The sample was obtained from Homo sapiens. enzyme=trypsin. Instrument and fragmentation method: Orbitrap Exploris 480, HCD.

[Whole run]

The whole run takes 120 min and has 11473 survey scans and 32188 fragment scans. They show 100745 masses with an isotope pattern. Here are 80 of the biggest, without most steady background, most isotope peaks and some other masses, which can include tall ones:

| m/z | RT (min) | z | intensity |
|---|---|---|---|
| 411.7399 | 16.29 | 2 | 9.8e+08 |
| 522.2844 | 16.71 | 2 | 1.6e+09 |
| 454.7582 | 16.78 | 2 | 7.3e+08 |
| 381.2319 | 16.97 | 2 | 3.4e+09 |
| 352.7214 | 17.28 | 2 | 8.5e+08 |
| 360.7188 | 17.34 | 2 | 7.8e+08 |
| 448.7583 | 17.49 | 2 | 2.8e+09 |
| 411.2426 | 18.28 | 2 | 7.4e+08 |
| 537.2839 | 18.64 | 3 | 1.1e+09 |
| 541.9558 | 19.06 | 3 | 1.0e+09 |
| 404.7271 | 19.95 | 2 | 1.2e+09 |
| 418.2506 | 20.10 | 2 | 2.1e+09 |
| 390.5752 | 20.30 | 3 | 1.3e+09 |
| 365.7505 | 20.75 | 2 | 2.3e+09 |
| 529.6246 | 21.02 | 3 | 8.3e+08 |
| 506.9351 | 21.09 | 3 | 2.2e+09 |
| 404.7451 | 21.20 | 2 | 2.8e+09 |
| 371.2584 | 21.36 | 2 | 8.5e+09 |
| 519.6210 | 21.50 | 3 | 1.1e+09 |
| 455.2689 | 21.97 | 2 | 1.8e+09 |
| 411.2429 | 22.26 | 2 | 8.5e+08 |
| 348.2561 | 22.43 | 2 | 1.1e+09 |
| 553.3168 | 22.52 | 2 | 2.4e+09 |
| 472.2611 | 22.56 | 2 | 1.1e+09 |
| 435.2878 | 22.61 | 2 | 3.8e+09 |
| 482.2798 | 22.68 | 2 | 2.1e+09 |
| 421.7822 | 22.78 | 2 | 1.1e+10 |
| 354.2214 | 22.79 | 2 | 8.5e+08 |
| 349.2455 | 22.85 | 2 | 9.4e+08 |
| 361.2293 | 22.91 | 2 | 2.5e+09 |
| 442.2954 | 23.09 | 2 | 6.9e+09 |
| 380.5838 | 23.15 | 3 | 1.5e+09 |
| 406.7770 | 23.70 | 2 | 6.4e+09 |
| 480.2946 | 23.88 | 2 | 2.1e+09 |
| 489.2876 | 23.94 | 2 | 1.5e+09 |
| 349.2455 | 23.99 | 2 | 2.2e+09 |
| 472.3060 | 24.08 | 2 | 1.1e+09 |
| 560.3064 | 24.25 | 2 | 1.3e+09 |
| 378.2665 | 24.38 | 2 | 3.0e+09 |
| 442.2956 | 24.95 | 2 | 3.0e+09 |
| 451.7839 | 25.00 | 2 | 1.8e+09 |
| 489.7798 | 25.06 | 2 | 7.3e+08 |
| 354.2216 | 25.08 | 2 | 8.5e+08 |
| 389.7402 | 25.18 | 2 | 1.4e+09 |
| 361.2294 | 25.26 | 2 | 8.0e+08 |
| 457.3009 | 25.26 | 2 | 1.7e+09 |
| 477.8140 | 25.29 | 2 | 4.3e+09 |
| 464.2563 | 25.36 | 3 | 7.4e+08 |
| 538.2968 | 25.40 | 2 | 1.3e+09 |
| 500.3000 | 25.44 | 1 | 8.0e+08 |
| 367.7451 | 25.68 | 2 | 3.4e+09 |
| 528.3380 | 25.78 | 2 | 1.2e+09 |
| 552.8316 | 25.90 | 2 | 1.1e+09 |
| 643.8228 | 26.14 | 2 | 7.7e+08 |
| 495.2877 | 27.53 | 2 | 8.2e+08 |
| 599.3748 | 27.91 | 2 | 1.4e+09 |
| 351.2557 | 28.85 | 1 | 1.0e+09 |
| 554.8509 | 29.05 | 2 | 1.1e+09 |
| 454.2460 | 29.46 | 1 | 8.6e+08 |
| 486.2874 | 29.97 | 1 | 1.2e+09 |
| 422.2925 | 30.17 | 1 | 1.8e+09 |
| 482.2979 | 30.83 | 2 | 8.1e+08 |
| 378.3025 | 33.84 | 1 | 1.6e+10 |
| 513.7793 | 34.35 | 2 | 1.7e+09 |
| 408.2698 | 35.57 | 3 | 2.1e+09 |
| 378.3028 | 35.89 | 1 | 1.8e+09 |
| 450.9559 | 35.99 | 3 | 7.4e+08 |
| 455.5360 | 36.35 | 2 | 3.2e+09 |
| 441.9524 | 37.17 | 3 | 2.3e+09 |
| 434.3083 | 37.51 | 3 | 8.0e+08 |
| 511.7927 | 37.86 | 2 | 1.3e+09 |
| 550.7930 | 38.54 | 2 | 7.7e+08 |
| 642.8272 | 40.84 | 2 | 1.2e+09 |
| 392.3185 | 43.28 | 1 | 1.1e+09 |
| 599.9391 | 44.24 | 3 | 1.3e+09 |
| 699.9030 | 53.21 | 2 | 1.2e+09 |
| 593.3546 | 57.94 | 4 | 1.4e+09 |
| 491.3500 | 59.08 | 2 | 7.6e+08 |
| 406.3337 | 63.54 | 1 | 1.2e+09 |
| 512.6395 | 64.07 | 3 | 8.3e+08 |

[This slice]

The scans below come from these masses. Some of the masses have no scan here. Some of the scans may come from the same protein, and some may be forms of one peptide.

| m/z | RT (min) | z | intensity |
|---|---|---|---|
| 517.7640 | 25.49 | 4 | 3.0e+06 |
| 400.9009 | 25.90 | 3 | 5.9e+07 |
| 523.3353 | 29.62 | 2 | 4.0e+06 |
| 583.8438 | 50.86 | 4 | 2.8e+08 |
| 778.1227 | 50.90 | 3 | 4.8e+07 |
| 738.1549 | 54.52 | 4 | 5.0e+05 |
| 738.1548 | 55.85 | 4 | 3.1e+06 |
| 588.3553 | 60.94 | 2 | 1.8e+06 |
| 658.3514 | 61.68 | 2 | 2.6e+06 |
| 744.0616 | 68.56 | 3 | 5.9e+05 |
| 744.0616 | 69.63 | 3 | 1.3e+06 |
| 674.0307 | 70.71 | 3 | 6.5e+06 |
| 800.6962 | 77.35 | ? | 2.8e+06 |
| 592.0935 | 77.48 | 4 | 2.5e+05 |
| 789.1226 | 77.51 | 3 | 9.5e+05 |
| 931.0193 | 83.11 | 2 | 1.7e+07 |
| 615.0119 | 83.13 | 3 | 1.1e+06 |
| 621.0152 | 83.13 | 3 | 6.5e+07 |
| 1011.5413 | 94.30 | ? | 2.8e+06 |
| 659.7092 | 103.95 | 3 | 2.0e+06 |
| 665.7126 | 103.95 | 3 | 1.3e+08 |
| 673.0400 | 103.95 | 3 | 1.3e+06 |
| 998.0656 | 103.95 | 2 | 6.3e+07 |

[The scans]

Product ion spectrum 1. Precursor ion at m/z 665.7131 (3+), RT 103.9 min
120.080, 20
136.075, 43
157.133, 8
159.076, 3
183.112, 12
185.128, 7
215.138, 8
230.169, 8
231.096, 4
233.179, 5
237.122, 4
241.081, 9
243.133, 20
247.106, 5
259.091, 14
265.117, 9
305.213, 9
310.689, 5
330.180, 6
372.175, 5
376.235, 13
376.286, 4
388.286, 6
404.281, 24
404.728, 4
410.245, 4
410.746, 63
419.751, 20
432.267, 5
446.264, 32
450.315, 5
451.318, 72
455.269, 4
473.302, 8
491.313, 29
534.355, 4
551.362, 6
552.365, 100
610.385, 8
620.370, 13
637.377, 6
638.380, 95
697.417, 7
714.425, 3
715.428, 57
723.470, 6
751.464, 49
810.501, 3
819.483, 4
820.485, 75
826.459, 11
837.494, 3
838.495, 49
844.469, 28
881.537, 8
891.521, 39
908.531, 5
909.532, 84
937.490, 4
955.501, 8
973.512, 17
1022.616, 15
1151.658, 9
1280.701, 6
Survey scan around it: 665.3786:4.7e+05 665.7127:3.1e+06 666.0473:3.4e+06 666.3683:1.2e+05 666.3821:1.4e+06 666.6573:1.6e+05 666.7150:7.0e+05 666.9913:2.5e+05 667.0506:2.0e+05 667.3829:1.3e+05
Peak labels: 451.32 [y1]; 552.37 [y2]; 715.43 [y3]; 844.47 [y4]; 973.51 [y5]; 404.28 [b1]; 491.31 [b2]; 638.38 [b3]; 751.46 [b4]; 838.50 [b5]; 909.53 [b6]; 1022.62 [b7]; 1151.66 [b8]; 1280.70 [b9]; 534.36 [y2-H2O]; 697.42 [y3-H2O]; 826.46 [y4-H2O]; 955.50 [y5-H2O]; 473.30 [b2-H2O]; 620.37 [b3-H2O]; 820.49 [b5-H2O]; 891.52 [b6-H2O]; 376.29 [a1]; 610.39 [a3]; 723.47 [a4]; 810.50 [a5]; 881.54 [a6]; 157.13 [int(AL-CO)]; 159.08 [int(SA)]; 185.13 [int(AL)]; 215.14 [int(LE-CO)]; 231.10 [int(EE-CO)]; 237.12 [int(YT-CO)]; 241.08 [int(EE-H2O)]; 243.13 [int(LE)]; 247.11 [int(YT-H2O)]; 259.09 [int(EE)]; 265.12 [int(YT)]; 372.18 [int(LEE)]; 120.08 [immonium F]; 136.08 [immonium Y]; 305.21 [cleaved tag]
Best hit: [+304.2071]-VSFLSALEEYTK[+304.2071]
ID confidence: near certain, 99%
Source protein: Apolipoprotein A-I (APOA1, P02647)

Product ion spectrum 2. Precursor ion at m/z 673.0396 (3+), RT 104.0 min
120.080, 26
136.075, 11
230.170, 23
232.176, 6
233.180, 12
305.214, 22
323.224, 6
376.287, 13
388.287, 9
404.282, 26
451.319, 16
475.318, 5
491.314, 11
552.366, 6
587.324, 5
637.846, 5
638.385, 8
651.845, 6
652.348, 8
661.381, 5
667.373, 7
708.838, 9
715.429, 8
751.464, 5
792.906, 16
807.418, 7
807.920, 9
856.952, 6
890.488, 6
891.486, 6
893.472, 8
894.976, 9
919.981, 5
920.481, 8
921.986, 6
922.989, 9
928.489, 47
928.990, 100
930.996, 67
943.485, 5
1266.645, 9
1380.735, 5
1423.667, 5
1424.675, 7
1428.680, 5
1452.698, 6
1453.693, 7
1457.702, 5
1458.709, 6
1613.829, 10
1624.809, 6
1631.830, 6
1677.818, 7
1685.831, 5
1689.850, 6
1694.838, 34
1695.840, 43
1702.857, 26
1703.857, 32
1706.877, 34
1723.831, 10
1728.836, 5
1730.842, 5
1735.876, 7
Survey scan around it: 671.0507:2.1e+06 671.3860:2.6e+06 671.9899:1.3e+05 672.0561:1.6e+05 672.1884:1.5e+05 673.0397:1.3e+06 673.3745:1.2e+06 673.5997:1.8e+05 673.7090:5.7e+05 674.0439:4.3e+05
Relative to scan 1, the neutral mass is about 21.98 Da heavier. Recurring here: scan 1's b1, b2, b3, b4, y1, y2 and y3.
Peak labels: 451.32 [y1]; 552.37 [y2]; 715.43 [y3]; 1266.65 [y8]; 1613.83 [y11]; 807.42 [y11 2+]; 404.28 [b1]; 491.31 [b2]; 638.39 [b3]; 751.46 [b4]; 376.29 [a1]; 120.08 [immonium F]; 136.08 [immonium Y]; 305.21 [cleaved tag]; 807.92 [y11 2+ iso1]
Best hit: [+304.2071]-VSFLSALEEYTK[+304.2071], carrying a sodium ion in place of a proton (+21.982 Da) at an undetermined site
ID confidence: very likely, 90%
Source protein: Apolipoprotein A-I (APOA1, P02647)

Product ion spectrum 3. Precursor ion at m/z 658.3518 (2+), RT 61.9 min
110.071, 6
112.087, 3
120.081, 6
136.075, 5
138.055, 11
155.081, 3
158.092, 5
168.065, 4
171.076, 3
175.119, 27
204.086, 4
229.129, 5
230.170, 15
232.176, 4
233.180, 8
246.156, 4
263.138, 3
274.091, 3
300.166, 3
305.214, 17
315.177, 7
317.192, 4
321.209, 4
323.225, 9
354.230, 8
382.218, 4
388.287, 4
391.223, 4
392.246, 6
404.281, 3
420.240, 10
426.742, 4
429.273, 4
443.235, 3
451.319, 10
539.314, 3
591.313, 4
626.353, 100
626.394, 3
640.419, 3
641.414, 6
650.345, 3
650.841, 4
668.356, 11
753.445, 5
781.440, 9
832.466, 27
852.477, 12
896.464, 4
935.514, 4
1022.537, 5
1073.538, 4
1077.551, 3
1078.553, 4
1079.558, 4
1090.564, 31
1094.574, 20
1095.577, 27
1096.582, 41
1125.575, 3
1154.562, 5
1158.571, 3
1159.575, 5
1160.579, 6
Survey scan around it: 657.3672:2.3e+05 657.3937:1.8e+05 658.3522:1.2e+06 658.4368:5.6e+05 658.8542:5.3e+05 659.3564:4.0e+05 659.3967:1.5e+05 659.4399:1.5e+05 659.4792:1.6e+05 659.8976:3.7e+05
Peak labels: 175.12 [y1]; 246.16 [y2]; 317.19 [y3]; 896.46 [y8]; 420.24 [b1]; 668.36 [b3]; 781.44 [b4]; 852.48 [b5]; 158.09 [y1-NH3]; 229.13 [y2-NH3]; 300.17 [y3-NH3]; 832.47 [y8-CH4SO]; 650.35 [b3-H2O]; 935.51 [b6-CH4SO]; 392.25 [a1]; 539.31 [a2]; 753.45 [a4]; 626.35 [precursor-CH4SO 2+]; 112.09 [immonium R-NH3]; 120.08 [immonium F]; 305.21 [cleaved tag]
Best hit: [+304.2071]-DFTLAM[+15.9949]AAR
ID confidence: near certain, 99%
Source protein: Olfactomedin-like protein 3 (OLFML3, Q9NRN5)

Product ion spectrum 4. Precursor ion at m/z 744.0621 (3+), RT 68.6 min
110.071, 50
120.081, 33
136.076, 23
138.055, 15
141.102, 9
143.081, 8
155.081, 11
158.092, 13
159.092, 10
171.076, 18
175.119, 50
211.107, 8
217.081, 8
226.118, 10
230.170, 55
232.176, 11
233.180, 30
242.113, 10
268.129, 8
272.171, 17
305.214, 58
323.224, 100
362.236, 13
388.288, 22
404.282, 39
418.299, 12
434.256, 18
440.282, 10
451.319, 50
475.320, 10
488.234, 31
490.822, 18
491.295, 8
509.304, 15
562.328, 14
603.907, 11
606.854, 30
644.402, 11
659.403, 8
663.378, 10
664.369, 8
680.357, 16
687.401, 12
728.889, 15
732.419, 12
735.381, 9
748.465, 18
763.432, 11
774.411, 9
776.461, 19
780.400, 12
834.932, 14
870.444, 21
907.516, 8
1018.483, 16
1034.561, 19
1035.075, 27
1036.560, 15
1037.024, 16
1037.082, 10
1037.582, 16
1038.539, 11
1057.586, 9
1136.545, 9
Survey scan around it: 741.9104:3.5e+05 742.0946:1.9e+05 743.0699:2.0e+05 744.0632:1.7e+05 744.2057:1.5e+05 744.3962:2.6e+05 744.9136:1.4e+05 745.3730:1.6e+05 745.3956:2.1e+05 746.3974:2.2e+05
Peak labels: 175.12 [y1]; 780.40 [y8]; 606.85 [y9 2+]; 664.37 [y10 2+]; 728.89 [y11 2+]; 870.44 [y14 2+]; 491.30 [b1]; 562.33 [b2]; 774.41 [b4]; 1018.48 [b6]; 158.09 [y1-NH3]; 120.08 [immonium F]; 159.09 [immonium W]; 305.21 [cleaved tag]
Best hit: [+304.2071]-WAPN[+0.9840]EN[+0.9840]K[+304.2071]FAVGSGSR
ID confidence: near certain, 98%
Source protein: Actin-related protein 2/3 complex subunit 1B (ARPC1B, O15143)

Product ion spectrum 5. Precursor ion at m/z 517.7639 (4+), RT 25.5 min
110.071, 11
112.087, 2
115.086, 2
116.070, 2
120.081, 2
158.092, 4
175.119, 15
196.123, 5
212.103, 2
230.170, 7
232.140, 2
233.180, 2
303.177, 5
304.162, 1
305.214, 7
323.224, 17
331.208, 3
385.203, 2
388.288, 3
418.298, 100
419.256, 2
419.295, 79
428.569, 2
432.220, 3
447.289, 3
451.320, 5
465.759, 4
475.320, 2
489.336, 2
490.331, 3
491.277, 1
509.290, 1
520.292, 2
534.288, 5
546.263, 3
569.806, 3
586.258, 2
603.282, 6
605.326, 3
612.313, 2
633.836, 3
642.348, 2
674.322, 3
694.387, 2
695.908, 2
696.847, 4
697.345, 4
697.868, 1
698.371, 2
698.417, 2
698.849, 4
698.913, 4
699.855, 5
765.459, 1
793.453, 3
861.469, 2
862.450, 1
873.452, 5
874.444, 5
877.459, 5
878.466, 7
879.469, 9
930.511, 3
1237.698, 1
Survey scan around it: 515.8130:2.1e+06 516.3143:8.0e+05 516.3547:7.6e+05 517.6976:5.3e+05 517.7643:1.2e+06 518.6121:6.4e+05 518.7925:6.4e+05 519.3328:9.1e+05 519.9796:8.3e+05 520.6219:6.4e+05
Peak labels: 175.12 [y1]; 232.14 [y2]; 303.18 [y3]; 432.22 [y4]; 546.26 [y5]; 603.28 [y6]; 674.32 [y7]; 694.39 [b4]; 793.45 [b5]; 930.51 [b6]; 465.76 [b6 2+]; 534.29 [b7 2+]; 569.81 [b8 2+]; 605.33 [b9 2+]; 633.84 [b10 2+]; 697.87 [b11 2+]; 158.09 [y1-NH3]; 586.26 [y6-NH3]; 765.46 [a5]; 110.07 [immonium H]; 112.09 [immonium R-NH3]; 120.08 [immonium F]; 305.21 [cleaved tag]; 698.37 [b11 2+ iso1]
Best hit: [+304.2071]-FGQGVHHAAGQAGNEAGR
ID confidence: near certain, 99%
Source protein: Suprabasin (SBSN, Q6UWP8)

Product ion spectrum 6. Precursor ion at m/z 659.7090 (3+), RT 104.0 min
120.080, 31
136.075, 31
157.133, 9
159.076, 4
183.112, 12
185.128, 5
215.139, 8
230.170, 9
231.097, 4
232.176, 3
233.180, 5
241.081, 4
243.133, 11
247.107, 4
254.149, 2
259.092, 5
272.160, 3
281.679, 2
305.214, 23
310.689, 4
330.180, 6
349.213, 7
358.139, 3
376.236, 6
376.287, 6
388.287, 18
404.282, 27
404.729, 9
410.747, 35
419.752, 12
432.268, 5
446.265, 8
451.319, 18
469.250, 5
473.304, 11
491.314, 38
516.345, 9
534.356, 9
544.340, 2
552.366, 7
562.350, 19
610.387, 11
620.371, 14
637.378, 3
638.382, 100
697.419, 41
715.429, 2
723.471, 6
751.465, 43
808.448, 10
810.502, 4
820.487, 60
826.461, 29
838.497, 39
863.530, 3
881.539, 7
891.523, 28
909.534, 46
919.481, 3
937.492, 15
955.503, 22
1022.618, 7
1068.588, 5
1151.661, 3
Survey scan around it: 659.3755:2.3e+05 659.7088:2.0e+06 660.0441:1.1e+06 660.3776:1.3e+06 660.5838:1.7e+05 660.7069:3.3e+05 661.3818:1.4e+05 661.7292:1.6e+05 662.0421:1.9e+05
Peak labels: nothing assigned
Best hit: unknown

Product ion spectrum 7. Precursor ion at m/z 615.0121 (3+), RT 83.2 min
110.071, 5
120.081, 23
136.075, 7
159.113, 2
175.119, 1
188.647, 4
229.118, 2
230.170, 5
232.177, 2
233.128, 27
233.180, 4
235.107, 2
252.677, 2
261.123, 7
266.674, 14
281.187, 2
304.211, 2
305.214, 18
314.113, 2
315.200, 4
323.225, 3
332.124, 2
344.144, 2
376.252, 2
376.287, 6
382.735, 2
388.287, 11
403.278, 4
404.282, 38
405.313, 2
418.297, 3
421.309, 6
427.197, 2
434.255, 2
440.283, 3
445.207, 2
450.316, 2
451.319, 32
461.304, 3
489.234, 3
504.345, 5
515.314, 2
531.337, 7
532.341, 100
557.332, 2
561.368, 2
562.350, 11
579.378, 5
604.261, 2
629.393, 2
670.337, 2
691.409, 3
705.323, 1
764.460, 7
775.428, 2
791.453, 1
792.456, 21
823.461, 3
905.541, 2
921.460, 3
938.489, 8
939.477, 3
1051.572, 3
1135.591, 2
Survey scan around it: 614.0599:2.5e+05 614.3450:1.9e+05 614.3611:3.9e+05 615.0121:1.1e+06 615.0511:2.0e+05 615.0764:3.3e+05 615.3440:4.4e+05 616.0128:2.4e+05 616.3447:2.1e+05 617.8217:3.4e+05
Peak labels: nothing assigned
Best hit: no reliable match

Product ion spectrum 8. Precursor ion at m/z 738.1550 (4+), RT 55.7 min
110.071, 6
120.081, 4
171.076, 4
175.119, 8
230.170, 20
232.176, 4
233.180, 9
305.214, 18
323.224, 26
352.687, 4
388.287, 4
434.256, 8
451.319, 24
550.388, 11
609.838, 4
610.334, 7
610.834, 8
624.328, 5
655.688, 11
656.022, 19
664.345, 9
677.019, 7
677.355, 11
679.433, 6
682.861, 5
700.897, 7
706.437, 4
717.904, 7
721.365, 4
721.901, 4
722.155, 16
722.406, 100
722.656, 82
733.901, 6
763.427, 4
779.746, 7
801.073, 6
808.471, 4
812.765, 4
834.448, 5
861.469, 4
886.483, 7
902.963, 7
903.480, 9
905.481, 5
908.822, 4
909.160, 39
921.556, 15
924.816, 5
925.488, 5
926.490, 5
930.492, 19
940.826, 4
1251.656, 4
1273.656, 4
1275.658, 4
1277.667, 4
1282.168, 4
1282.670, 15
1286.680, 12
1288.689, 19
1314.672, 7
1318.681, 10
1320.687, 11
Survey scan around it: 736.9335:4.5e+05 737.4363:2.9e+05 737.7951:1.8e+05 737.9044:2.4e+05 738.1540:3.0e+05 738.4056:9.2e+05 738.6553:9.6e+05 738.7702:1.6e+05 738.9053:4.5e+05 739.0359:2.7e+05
Peak labels: 451.32 [y1]; 550.39 [y2]; 679.43 [y3]; 808.47 [y4]; 921.56 [y5]; 434.26 [b1]; 664.35 [b3]; 721.37 [b4]; 834.45 [b5]; 624.33 [b8 2+]; 677.02 [b12 3+]; 722.16 [precursor-CH4SO 4+]; 733.90 [precursor-NH3 4+]; 305.21 [cleaved tag]; 677.36 [b12 3+ iso1]
Best hit: [+304.2071]-ETEGLRQEM[+15.9949]SK[+304.2071]DLEEVK[+304.2071]
ID confidence: very likely, 90%
Source protein: Apolipoprotein A-I (APOA1, P02647)

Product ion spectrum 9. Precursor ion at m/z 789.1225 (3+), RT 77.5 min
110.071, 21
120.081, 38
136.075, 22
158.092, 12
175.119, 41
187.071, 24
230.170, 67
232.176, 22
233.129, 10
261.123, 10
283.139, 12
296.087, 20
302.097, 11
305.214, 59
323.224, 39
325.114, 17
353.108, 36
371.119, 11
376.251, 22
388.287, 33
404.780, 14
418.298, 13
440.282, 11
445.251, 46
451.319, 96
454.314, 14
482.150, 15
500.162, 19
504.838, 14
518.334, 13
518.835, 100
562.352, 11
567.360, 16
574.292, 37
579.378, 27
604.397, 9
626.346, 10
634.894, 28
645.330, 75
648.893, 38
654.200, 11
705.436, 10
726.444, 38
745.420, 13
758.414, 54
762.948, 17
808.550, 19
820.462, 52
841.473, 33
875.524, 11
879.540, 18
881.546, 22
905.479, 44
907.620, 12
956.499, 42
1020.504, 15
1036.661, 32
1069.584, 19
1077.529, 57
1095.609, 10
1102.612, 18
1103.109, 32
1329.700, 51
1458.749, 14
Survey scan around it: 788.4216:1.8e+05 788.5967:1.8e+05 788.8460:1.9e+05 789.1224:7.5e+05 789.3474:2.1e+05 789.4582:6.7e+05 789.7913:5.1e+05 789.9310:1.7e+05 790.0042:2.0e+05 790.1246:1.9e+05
Peak labels: 451.32 [y1]; 579.38 [y2]; 726.44 [y3]; 841.47 [y4]; 956.50 [y5]; 1069.58 [y6]; 1329.70 [y8]; 1458.75 [y9]; 376.25 [b1]; 808.55 [b2]; 404.78 [b2 2+]; 907.62 [b3]; 454.31 [b3 2+]; 1036.66 [b4]; 518.84 [b4 2+]; 567.36 [b5 2+]; 648.89 [b6 2+]; 705.44 [b7 2+]; 762.95 [b8 2+]; 820.46 [b9 2+]; 562.35 [y2-NH3]; 233.13 [int(PY-CO)]; 261.12 [int(PY)]; 120.08 [immonium F]; 136.08 [immonium Y]; 305.21 [cleaved tag]
Best hit: [+304.2071]-AK[+304.2071]VQ[+0.9840]PYLDDFQK[+304.2071]
ID confidence: near certain, 99%
Source protein: Apolipoprotein A-I (APOA1, P02647)

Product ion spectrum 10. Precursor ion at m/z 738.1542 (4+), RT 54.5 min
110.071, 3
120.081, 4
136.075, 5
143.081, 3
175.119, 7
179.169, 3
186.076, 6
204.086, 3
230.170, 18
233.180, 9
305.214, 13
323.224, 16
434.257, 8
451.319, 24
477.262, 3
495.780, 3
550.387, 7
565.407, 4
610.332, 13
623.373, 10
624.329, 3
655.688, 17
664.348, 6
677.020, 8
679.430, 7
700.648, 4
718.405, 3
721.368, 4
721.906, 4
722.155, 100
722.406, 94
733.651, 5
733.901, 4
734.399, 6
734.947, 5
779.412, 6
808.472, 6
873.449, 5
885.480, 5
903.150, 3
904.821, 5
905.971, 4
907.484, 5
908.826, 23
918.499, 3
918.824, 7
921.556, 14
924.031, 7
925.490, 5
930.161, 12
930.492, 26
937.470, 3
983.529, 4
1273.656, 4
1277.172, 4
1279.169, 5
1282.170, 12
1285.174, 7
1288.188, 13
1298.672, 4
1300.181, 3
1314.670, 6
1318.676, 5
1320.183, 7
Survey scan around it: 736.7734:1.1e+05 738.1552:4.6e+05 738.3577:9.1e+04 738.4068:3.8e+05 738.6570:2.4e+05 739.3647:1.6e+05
Same precursor as scan 8. Recurring here: that scan's b4, b8 2+, b12 3+, y1, y2, y3, y4 and y5.
Peak labels: 451.32 [y1]; 550.39 [y2]; 679.43 [y3]; 808.47 [y4]; 921.56 [y5]; 734.95 [y7 2+]; 434.26 [b1]; 664.35 [b3]; 721.37 [b4]; 495.78 [b6 2+]; 624.33 [b8 2+]; 677.02 [b12 3+]; 722.16 [precursor-CH4SO 4+]; 733.65 [precursor-H2O 4+]; 733.90 [precursor-NH3 4+]; 305.21 [cleaved tag]; 722.41 [precursor-CH4SO 4+ iso1]
Best hit: [+304.2071]-ETEGLRQEM[+15.9949]SK[+304.2071]DLEEVK[+304.2071]
ID confidence: near certain, 99%
Source protein: Apolipoprotein A-I (APOA1, P02647)

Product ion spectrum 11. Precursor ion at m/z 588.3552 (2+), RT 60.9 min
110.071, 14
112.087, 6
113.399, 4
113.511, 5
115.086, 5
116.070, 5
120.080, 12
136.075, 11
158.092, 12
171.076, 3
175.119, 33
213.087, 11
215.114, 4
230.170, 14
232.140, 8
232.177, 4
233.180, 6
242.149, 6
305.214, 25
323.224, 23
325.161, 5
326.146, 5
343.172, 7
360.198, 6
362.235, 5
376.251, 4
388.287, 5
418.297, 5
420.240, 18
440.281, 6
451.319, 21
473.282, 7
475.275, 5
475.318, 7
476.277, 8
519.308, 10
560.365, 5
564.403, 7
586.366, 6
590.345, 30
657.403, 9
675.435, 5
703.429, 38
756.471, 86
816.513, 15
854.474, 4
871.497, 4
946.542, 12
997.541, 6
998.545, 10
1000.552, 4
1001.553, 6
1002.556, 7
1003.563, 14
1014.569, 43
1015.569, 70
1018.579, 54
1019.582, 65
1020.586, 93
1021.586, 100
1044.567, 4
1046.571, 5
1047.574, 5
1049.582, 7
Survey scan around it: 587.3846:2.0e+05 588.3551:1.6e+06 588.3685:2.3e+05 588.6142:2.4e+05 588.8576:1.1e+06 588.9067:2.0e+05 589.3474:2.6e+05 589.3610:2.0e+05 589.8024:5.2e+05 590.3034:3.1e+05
Peak labels: 175.12 [y1]; 232.14 [y2]; 360.20 [y3]; 473.28 [y4]; 586.37 [y5]; 657.40 [y6]; 756.47 [y7]; 420.24 [b1]; 519.31 [b2]; 590.35 [b3]; 703.43 [b4]; 816.51 [b5]; 158.09 [y1-NH3]; 215.11 [y2-NH3]; 343.17 [y3-NH3]; 675.44 [a4]; 112.09 [immonium R-NH3]; 305.21 [cleaved tag]
Best hit: [+304.2071]-DVALLQGR
ID confidence: near certain, 99%
Source protein: Melanoma-associated antigen D2 (MAGED2, Q9UNF1)

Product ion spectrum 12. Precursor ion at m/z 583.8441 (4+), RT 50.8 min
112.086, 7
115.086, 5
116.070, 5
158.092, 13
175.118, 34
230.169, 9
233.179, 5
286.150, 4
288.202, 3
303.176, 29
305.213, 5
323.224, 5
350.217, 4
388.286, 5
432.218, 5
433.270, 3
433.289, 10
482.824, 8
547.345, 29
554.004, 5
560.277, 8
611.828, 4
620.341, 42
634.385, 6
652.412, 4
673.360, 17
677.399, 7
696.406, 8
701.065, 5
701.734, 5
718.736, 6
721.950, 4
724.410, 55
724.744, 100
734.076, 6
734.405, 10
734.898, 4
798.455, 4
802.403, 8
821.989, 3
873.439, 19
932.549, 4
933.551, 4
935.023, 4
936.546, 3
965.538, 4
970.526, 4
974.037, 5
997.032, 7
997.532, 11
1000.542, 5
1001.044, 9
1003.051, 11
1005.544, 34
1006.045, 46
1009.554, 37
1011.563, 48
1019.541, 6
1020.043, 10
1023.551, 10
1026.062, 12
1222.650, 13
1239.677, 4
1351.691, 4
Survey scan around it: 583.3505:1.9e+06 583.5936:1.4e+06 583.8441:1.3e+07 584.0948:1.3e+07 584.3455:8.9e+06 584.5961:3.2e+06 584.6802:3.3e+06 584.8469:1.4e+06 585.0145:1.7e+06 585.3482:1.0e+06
Peak labels: 175.12 [y1]; 303.18 [y3]; 432.22 [y4]; 560.28 [y5]; 673.36 [y6]; 802.40 [y7]; 873.44 [y8]; 1239.68 [y11]; 620.34 [y11 2+]; 433.27 [b1]; 433.29 [b2 2+]; 482.82 [b3 2+]; 547.35 [b4 2+]; 652.41 [b6 2+]; 554.00 [b9 3+]; 634.39 [b11 3+]; 677.40 [b12 3+]; 696.41 [b13 3+]; 158.09 [y1-NH3]; 286.15 [y3-NH3]; 1222.65 [y11-NH3]; 611.83 [y11-NH3 2+]; 1351.69 [y12-NH3]; 721.95 [b7-NH3 2+]; 821.99 [b9-NH3 2+]; 112.09 [immonium R-NH3]; 305.21 [cleaved tag]
Best hit: [+304.2071]-QK[+304.2071]VEPLRAELQEGAR
ID confidence: near certain, 99%
Source protein: Apolipoprotein A-I (APOA1, P02647)

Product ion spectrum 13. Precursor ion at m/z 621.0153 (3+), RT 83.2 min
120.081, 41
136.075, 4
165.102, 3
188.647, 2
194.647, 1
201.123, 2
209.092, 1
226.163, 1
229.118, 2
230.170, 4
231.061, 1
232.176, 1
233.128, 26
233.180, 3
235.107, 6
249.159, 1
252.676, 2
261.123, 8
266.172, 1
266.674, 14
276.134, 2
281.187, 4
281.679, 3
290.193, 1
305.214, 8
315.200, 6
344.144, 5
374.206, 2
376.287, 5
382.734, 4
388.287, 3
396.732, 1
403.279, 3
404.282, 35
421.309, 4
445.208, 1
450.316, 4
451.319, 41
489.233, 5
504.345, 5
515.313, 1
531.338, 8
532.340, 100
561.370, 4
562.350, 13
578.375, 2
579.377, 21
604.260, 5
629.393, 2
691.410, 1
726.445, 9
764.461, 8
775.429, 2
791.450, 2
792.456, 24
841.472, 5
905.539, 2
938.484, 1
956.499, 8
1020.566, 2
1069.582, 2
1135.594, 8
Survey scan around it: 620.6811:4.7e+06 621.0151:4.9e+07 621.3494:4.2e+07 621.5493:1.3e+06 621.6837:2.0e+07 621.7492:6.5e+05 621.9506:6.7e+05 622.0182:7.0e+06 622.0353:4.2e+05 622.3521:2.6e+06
Compared with scan 9, the neutral mass is about 504.32 Da lighter. The peaks in common include that scan's y1, y2, y3, y4, y5 and y6. Moved by the same mass: scan 9's b4 to 532.34 (b2 here).
Peak labels: 451.32 [y1]; 226.16 [y1 2+]; 579.38 [y2]; 290.19 [y2 2+]; 726.45 [y3]; 841.47 [y4]; 956.50 [y5]; 1069.58 [y6]; 404.28 [b1]; 532.34 [b2]; 629.39 [b3]; 792.46 [b4]; 905.54 [b5]; 1020.57 [b6]; 1135.59 [b7]; 561.37 [y2-H2O]; 562.35 [y2-NH3]; 281.68 [y2-NH3 2+]; 938.48 [y5-H2O]; 515.31 [b2-NH3]; 775.43 [b4-NH3]; 376.29 [a1]; 504.35 [a2]; 764.46 [a4]; 201.12 [int(LD-CO)]; 229.12 [int(LD)]; 231.06 [int(DD)]; 233.13 [int(PY-CO)]; 261.12 [int(PY)]; 276.13 [int(FQ)]; 344.14 [int(LDD)]; 374.21 [int(PYL)]; 489.23 [int(PYLD)]; 604.26 [int(PYLDD)]; 120.08 [immonium F]; 136.08 [immonium Y]; 305.21 [cleaved tag]
Best hit: [+304.2071]-VQPYLDDFQK[+304.2071]
ID confidence: near certain, 99%
Source protein: Apolipoprotein A-I (APOA1, P02647)

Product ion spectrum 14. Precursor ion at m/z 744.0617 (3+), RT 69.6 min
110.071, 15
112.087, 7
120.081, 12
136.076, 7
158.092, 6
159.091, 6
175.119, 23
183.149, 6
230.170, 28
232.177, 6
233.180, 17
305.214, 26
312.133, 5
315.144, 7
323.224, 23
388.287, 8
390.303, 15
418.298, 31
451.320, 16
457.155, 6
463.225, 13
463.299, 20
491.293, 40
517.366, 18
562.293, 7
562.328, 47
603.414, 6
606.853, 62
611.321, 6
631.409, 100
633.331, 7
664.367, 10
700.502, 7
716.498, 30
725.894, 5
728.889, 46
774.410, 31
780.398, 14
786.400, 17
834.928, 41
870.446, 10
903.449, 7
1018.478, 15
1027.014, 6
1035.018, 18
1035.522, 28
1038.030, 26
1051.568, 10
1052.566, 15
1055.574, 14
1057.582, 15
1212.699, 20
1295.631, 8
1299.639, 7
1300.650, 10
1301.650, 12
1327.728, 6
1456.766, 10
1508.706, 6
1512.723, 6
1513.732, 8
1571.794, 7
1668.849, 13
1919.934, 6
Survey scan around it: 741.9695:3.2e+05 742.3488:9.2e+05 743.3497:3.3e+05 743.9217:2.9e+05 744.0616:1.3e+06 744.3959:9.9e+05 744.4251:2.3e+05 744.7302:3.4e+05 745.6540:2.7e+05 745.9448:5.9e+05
Same precursor as scan 4. Shared peaks include that scan's b4, b6, y1, y8, y9 2+, y10 2+, y11 2+ and y14 2+.
Peak labels: 175.12 [y1]; 463.23 [y5]; 562.29 [y6]; 633.33 [y7]; 780.40 [y8]; 1212.70 [y9]; 606.85 [y9 2+]; 1327.73 [y10]; 664.37 [y10 2+]; 1456.77 [y11]; 728.89 [y11 2+]; 1571.79 [y12]; 786.40 [y12 2+]; 1668.85 [y13]; 834.93 [y13 2+]; 870.45 [y14 2+]; 491.29 [b1]; 562.33 [b2]; 774.41 [b4]; 903.45 [b5]; 1018.48 [b6]; 725.89 [b7 2+]; 158.09 [y1-NH3]; 463.30 [a1]; 457.16 [int(PN[+0.9840]EN[+0.9840])]; 112.09 [immonium R-NH3]; 120.08 [immonium F]; 159.09 [immonium W]; 305.21 [cleaved tag]
Best hit: [+304.2071]-WAPN[+0.9840]EN[+0.9840]K[+304.2071]FAVGSGSR
ID confidence: near certain, 99%
Source protein: Actin-related protein 2/3 complex subunit 1B (ARPC1B, O15143)

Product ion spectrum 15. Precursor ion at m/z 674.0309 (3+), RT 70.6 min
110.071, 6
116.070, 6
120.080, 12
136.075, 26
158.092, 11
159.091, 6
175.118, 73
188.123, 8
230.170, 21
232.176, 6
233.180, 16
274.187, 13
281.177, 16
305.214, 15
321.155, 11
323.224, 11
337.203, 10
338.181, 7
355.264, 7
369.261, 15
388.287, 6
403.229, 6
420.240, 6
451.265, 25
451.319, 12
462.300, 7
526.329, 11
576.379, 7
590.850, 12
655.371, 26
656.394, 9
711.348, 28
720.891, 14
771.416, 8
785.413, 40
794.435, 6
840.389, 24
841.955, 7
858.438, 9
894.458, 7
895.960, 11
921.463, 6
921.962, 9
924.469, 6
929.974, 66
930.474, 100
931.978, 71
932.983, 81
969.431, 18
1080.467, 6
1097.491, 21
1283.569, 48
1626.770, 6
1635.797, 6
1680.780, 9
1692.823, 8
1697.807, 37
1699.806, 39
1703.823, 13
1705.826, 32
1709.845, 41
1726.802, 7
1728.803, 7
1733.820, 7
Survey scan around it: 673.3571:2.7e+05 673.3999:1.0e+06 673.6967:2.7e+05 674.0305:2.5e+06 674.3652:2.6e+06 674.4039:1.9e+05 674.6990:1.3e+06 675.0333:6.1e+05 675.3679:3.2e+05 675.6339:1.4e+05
Peak labels: 175.12 [y1]; 338.18 [y2]; 451.27 [y3]; 711.35 [y5]; 840.39 [y6]; 969.43 [y7]; 1097.49 [y8]; 1283.57 [y9]; 369.26 [b1 2+]; 462.30 [b2 2+]; 526.33 [b3 2+]; 590.85 [b4 2+]; 655.37 [b5 2+]; 720.89 [b6 2+]; 785.41 [b7 2+]; 841.96 [b8 2+]; 158.09 [y1-NH3]; 321.16 [y2-NH3]; 1080.47 [y8-NH3]; 136.08 [immonium Y]; 159.09 [immonium W]; 305.21 [cleaved tag]
Best hit: [+304.2071]-K[+304.2071]WQEEMELYR
ID confidence: near certain, 99%
Source protein: Apolipoprotein A-I (APOA1, P02647)

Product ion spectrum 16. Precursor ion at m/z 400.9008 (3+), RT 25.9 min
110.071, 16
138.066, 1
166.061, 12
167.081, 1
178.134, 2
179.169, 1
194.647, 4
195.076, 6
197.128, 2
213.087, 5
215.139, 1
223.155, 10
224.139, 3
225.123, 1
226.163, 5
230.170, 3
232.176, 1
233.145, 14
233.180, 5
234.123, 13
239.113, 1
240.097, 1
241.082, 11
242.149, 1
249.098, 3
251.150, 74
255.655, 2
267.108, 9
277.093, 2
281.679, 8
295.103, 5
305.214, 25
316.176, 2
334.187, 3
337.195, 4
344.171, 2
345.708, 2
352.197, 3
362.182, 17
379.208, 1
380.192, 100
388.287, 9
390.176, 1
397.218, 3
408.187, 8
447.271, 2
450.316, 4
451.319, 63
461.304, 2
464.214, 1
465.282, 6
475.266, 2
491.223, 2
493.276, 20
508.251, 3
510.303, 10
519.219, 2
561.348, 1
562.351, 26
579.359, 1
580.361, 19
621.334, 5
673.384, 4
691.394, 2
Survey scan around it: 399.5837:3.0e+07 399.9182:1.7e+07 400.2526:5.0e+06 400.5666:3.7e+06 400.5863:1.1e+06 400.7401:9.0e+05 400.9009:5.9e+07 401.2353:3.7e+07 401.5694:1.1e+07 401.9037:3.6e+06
Peak labels: 451.32 [y1]; 226.16 [y1 2+]; 580.36 [y2]; 251.15 [b2]; 380.19 [b3]; 493.28 [b4]; 621.33 [b5]; 562.35 [y2-H2O]; 281.68 [y2-H2O 2+]; 691.39 [y3-NH3]; 345.71 [y3-H2O 2+]; 362.18 [b3-H2O]; 475.27 [b4-H2O]; 223.16 [a2]; 352.20 [a3]; 465.28 [a4]; 239.11 [int(HE-CO)]; 242.15 [int(LQ)]; 249.10 [int(HE-H2O)]; 267.11 [int(HE)]; 508.25 [int(HELQ)]; 110.07 [immonium H]; 305.21 [cleaved tag]
Best hit: LHELQEK[+304.2071]
ID confidence: very likely, 95%
Source protein: Apolipoprotein A-I (APOA1, P02647)

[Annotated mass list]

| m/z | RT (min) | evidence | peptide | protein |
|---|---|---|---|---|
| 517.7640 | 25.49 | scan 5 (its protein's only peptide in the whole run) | [+304.2071]-FGQGVHHAAGQAGNEAGR | SBSN (rests on one peptide) |
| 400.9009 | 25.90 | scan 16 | LHELQEK[+304.2071] | APOA1 |
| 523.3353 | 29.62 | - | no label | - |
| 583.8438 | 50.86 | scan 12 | [+304.2071]-QK[+304.2071]VEPLRAELQEGAR | APOA1 |
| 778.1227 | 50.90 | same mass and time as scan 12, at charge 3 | [+304.2071]-QK[+304.2071]VEPLRAELQEGAR | APOA1 |
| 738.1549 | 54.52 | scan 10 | [+304.2071]-ETEGLRQEM[+15.9949]SK[+304.2071]DLEEVK[+304.2071] | APOA1 |
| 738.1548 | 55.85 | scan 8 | [+304.2071]-ETEGLRQEM[+15.9949]SK[+304.2071]DLEEVK[+304.2071] | APOA1 |
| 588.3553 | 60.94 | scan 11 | [+304.2071]-DVALLQGR | MAGED2 |
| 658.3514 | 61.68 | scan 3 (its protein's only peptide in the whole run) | [+304.2071]-DFTLAM[+15.9949]AAR | OLFML3 (rests on one peptide) |
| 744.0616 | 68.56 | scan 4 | [+304.2071]-WAPN[+0.9840]EN[+0.9840]K[+304.2071]FAVGSGSR | ARPC1B |
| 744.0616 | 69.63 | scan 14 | [+304.2071]-WAPN[+0.9840]EN[+0.9840]K[+304.2071]FAVGSGSR | ARPC1B |
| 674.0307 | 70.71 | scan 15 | [+304.2071]-K[+304.2071]WQEEMELYR | APOA1 |
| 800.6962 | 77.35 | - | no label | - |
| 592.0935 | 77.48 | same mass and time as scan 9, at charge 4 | [+304.2071]-AK[+304.2071]VQ[+0.9840]PYLDDFQK[+304.2071] | APOA1 |
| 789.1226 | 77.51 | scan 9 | [+304.2071]-AK[+304.2071]VQ[+0.9840]PYLDDFQK[+304.2071] | APOA1 |
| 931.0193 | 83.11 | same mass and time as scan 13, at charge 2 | [+304.2071]-VQPYLDDFQK[+304.2071] | APOA1 |
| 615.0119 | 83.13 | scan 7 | no label | - |
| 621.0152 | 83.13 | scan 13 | [+304.2071]-VQPYLDDFQK[+304.2071] | APOA1 |
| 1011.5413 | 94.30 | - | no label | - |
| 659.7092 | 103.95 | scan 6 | no label | - |
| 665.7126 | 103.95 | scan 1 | [+304.2071]-VSFLSALEEYTK[+304.2071] | APOA1 |
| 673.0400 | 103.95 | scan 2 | [+304.2071]-VSFLSALEEYTK[+304.2071] and a sodium ion in place of a proton (+21.982 Da), position not fixed by the fragments | APOA1 |
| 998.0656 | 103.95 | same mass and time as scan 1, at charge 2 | [+304.2071]-VSFLSALEEYTK[+304.2071] | APOA1 |

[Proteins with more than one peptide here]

- Scans 1, 2, 8, 9, 10, 12, 13, 15 and 16: 7 peptides of Apolipoprotein A-I (APOA1, P02647). These scans cover residues 102-155, 158-164 and 251-262 of its 267 residues.